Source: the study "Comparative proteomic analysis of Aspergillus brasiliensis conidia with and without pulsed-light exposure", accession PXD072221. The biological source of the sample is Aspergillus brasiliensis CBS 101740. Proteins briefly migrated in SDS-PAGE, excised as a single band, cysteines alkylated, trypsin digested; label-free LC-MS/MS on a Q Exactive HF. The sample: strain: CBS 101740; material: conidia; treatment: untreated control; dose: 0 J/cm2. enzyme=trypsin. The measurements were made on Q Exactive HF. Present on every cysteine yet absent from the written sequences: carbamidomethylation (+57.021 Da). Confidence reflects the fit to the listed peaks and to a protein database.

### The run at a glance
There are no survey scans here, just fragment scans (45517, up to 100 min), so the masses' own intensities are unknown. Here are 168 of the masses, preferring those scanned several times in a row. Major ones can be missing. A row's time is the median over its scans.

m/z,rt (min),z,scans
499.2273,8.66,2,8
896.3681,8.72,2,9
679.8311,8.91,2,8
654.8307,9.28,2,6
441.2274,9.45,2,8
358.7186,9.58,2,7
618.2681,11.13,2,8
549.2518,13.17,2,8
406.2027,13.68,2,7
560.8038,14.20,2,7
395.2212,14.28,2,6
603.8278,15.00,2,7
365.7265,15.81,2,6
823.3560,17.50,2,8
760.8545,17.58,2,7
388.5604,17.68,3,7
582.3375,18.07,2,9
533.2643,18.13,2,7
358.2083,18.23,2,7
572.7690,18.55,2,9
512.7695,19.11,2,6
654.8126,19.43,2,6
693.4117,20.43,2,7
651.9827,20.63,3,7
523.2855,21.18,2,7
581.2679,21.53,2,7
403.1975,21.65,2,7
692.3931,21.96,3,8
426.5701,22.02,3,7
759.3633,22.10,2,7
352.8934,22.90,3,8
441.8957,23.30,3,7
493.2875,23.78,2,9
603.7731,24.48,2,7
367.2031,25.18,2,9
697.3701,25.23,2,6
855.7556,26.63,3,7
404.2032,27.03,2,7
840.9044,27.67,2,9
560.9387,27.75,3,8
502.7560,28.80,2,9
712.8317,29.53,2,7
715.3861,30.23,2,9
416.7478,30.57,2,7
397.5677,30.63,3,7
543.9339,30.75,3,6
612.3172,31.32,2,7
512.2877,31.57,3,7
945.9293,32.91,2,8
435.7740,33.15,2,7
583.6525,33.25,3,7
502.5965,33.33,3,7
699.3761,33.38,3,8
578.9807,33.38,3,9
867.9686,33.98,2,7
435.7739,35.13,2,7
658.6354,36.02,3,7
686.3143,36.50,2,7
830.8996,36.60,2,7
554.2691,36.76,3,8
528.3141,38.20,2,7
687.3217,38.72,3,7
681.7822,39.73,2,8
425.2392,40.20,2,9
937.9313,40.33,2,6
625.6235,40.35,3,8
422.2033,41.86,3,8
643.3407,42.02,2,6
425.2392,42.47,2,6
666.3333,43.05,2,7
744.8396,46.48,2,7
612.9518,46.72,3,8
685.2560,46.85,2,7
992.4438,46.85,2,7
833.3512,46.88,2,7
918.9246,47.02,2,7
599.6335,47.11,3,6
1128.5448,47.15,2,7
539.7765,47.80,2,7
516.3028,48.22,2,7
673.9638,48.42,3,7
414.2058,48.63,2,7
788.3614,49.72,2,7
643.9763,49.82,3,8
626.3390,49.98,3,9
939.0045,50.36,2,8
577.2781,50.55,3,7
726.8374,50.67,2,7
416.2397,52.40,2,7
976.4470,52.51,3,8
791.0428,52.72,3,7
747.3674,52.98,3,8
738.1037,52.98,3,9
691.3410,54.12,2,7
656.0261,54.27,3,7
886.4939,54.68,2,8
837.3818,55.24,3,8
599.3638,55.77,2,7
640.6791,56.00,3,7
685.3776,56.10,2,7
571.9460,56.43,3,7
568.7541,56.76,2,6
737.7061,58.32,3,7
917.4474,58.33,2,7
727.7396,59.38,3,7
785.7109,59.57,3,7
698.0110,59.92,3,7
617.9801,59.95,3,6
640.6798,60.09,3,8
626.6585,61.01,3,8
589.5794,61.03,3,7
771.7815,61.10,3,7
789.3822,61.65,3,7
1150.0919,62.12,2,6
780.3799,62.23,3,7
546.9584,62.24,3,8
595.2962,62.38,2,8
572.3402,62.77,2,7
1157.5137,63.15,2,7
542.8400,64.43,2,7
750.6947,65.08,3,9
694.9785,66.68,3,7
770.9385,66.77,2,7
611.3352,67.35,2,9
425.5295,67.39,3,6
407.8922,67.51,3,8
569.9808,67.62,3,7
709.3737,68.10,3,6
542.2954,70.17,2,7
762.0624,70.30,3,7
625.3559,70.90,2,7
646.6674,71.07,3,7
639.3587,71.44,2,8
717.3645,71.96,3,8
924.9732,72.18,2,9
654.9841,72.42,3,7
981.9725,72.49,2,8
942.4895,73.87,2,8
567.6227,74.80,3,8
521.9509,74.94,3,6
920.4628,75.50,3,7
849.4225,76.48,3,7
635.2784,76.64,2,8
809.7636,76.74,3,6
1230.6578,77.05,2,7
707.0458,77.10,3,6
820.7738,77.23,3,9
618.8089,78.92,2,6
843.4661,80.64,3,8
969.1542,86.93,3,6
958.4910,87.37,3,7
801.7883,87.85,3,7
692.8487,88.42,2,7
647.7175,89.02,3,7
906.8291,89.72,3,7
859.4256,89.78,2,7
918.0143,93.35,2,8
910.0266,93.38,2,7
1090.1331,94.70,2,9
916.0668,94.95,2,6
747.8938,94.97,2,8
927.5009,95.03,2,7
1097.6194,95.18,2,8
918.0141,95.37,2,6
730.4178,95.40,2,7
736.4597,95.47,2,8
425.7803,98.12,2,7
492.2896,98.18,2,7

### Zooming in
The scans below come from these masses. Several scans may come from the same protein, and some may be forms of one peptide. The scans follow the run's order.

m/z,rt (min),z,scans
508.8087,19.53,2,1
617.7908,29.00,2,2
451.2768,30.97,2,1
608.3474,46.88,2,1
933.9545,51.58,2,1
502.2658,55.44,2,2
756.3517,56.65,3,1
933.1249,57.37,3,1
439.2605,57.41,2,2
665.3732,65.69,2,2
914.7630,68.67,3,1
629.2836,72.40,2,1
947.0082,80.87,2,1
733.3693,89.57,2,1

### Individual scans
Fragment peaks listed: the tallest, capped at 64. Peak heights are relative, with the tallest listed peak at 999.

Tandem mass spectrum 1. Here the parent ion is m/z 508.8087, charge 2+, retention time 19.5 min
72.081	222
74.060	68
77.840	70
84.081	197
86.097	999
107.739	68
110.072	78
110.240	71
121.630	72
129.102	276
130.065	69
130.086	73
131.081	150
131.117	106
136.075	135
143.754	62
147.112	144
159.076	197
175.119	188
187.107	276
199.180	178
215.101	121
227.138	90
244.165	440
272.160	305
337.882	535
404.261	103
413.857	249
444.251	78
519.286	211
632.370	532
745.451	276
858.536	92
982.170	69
Plausible peptides:
1. SALILDKTR | almost certain
Interpreted peaks:
ion	m/z
imm(T)	74.06
imm(K-NH3)	84.08
imm(L/I)	86.10
a2	131.08
b2	159.08
y1	175.12
a3	244.17
b3	272.16
y3	404.26
y4	519.29
y5	632.37
y6	745.45
y7	858.54

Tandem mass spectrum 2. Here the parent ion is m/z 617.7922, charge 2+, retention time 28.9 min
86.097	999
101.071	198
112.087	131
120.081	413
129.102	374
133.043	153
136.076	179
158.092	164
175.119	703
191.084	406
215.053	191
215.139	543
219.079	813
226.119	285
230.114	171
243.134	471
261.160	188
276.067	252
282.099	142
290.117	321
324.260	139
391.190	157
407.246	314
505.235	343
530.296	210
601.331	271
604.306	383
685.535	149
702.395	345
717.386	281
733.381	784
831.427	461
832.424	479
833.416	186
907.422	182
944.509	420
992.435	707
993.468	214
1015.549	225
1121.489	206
Plausible peptides:
1. IECDIVNTDR | almost certain
Interpreted peaks:
ion	m/z
imm(L/I)	86.10
imm(R-NH3)	112.09
imm(C(cam))	133.04
y1-NH3	158.09
y1	175.12
a2	215.14
b2	243.13
internal CD	276.07
y3	391.19
y4	505.24
y5	604.31
y6	717.39
y7	832.42
y8	992.44
y9	1121.49

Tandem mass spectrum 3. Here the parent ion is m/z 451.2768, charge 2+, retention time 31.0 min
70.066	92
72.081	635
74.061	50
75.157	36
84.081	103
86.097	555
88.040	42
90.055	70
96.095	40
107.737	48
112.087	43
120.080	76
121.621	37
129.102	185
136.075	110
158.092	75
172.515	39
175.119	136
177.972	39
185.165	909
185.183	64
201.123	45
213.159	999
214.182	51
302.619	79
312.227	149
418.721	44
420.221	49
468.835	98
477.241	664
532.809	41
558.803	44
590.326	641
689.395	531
Plausible peptides:
1. VLVLGSTGR | almost certain
Interpreted peaks:
ion	m/z
imm(V)	72.08
imm(T)	74.06
imm(L/I)	86.10
imm(R-NH3)	112.09
y1-NH3	158.09
y1	175.12
a2	185.17
b2	213.16
b3	312.23
y4	420.22
y5	477.24
y6	590.33
y7	689.40

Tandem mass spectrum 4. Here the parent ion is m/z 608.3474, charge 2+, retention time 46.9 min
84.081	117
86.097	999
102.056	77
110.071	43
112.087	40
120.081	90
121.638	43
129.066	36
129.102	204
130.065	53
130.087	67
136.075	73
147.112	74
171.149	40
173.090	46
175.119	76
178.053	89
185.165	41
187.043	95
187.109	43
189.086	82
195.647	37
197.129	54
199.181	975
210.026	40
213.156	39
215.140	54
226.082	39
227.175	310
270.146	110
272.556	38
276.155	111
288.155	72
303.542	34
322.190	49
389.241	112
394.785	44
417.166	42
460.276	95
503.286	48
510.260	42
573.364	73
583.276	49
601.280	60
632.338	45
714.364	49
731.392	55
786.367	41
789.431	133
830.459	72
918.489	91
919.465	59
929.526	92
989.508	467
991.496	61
Plausible peptides:
1. LIAESELALEK | almost certain
Interpreted peaks:
ion	m/z
imm(K-NH3)	84.08
imm(L/I)	86.10
imm(E)	102.06
y1-H2O	129.10
y1-NH3	130.09
y1	147.11
a2	199.18
b2	227.18
y2	276.16
y3	389.24
y4	460.28
y5	573.36
y7	789.43
y8	918.49
y9	989.51

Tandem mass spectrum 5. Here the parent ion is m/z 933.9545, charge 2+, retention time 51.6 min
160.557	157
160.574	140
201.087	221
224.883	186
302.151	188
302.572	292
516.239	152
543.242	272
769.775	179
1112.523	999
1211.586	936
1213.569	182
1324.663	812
Plausible peptides:
1. AEENVIVGNTCLYGATR | highly likely
Interpreted peaks:
ion	m/z
b2	201.09
b5	543.24
y10	1112.52
y11	1211.59
y12	1324.66

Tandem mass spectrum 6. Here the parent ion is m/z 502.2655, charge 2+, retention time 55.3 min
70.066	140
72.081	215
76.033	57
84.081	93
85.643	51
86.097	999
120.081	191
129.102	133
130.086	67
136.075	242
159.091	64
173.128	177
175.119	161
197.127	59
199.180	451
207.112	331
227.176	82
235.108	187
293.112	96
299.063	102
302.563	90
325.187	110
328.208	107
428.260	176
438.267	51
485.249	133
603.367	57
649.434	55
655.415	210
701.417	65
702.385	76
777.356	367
Plausible peptides:
1. LIYEYFR | more likely than not
Interpreted peaks:
ion	m/z
imm(L/I)	86.10
imm(F)	120.08
imm(Y)	136.08
y1	175.12
a2	199.18
b2	227.18
internal YE	293.11
y3	485.25
y5	777.36

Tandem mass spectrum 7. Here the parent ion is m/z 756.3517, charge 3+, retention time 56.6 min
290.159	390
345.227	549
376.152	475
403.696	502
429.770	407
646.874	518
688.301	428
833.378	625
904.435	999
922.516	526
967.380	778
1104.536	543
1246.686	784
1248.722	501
Plausible peptides:
1. DGGEEHINDPVSIANMQDAVR | highly likely
Interpreted peaks:
ion	m/z
y3	345.23
y8	904.44
b9	967.38
y10	1104.54

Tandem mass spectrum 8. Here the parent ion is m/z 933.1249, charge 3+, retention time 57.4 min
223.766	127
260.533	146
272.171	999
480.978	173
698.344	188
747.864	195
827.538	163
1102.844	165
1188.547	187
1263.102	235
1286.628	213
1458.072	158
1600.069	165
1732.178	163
Plausible peptides:
1. ESLDEQRVDLTHALDETTIQNDPR isolated at M+2 | about even
Interpreted peaks:
ion	m/z
y2	272.17
b13++	747.86
y10	1188.55
b11	1286.63

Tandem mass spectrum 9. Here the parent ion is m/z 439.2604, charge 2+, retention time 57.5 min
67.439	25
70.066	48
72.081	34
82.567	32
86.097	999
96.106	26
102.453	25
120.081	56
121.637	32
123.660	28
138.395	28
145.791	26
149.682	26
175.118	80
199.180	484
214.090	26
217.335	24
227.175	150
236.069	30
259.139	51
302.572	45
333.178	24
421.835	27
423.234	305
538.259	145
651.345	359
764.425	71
Plausible peptides:
1. ILLDFTR | almost certain
Interpreted peaks:
ion	m/z
imm(L/I)	86.10
imm(F)	120.08
y1	175.12
a2	199.18
b2	227.18
y2-NH3	259.14
y3	423.23
y4	538.26
y5	651.35
y6	764.43

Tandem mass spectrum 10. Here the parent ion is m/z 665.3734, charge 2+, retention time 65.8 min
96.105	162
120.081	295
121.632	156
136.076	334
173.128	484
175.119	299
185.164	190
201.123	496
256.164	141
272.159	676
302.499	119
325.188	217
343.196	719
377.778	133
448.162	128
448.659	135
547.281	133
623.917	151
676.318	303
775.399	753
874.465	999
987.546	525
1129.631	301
Plausible peptides:
1. SLAAIVVETAEAR | almost certain
Interpreted peaks:
ion	m/z
a2	173.13
y1	175.12
b2	201.12
internal LAA	256.16
b3	272.16
b4-H2O	325.19
b4	343.20
y5	547.28
y6	676.32
y7	775.40
y8	874.47
y9	987.55
y11	1129.63

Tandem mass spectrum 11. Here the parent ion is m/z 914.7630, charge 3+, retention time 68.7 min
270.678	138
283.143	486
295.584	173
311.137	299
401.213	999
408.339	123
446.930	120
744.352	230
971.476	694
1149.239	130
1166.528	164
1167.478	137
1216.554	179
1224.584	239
Plausible peptides:
1. FYVTDDDRIVCASEVGAVDIDPER isolated at M+1 | highly likely
Interpreted peaks:
ion	m/z
a2	283.14
b2	311.14
y3	401.21
y6	744.35
y9	971.48
y21++	1166.53
b10	1224.58

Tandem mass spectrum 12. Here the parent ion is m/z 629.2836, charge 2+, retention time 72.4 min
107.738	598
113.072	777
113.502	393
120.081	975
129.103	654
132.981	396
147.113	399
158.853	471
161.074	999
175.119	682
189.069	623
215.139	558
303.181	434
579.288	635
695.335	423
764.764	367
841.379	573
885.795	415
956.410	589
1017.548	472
Plausible peptides:
1. GMLDFDFEQR | almost certain
Interpreted peaks:
ion	m/z
imm(F)	120.08
a2	161.07
y1	175.12
b2	189.07
y2	303.18
y4	579.29
y6	841.38
y7	956.41

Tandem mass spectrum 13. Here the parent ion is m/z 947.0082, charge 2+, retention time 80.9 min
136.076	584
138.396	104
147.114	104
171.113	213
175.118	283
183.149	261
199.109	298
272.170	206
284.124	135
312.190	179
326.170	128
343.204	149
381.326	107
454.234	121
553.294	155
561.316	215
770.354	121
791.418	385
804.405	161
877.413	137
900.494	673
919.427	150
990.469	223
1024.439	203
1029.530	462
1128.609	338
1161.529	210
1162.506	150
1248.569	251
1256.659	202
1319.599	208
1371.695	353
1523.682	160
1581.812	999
Plausible peptides:
1. TPIPIDQVEPWTEIVR | almost certain
Interpreted peaks:
ion	m/z
a2	171.11
y1	175.12
b2	199.11
b3	312.19
internal PID	326.17
internal PIDQV	553.29
y13++	791.42
y7	900.49
y8	1029.53
y9	1128.61
y10	1256.66
y11	1371.70
y13	1581.81

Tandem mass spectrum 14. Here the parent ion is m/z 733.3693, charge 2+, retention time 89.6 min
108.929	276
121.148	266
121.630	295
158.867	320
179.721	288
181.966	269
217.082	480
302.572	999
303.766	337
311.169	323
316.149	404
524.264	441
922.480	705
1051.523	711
Plausible peptides:
1. TDVVEGIIDAMFR | highly likely
Interpreted peaks:
ion	m/z
b2	217.08
b3	316.15
y4	524.26
y8	922.48
y9	1051.52

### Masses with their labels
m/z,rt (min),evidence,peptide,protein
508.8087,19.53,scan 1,SALILDKTR,Glutamate synthase [NADH] (A0A1L9UMR5)
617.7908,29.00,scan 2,IECDIVNTDR,Glutamate synthase [NADH] (A0A1L9UMR5)
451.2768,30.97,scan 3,VLVLGSTGR,Glutamate synthase [NADH] (A0A1L9UMR5)
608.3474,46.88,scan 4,LIAESELALEK,Glutamate synthase [NADH] (A0A1L9UMR5)
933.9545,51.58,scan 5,AEENVIVGNTCLYGATR,Glutamate synthase [NADH] (A0A1L9UMR5)
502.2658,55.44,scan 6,LIYEYFR (uncertain),"Glutamate synthase [NADH] (A0A1L9UMR5), if the peptide is right"
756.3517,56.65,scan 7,DGGEEHINDPVSIANMQDAVR,Glutamate synthase [NADH] (A0A1L9UMR5)
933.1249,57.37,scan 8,ESLDEQRVDLTHALDETTIQNDPR isolated at M+2 (uncertain),"Glutamate synthase [NADH] (A0A1L9UMR5), if the peptide is right"
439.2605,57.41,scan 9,ILLDFTR,Glutamate synthase [NADH] (A0A1L9UMR5)
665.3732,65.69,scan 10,SLAAIVVETAEAR,Glutamate synthase [NADH] (A0A1L9UMR5)
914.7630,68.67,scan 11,FYVTDDDRIVCASEVGAVDIDPER isolated at M+1,Glutamate synthase [NADH] (A0A1L9UMR5)
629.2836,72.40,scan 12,GMLDFDFEQR,Glutamate synthase [NADH] (A0A1L9UMR5)
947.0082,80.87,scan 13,TPIPIDQVEPWTEIVR,Glutamate synthase [NADH] (A0A1L9UMR5)
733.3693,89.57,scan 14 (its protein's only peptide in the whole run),TDVVEGIIDAMFR,Uncharacterized protein (A0A1L9UGX5) (rests on one peptide)

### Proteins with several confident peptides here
- Scans 1, 2, 3, 4, 5, 7, 9, 10, 11, 12 and 13: 11 peptides of Glutamate synthase [NADH] (ASPBRDRAFT_195651, A0A1L9UMR5). These scans cover residues 421-444, 713-725, 863-883, 908-933, 1300-1310, 1316-1325, 1402-1418, 1458-1466, 1528-1534 and 1610-1618 of its 2126 residues. Scans 6 and 8 may belong here too.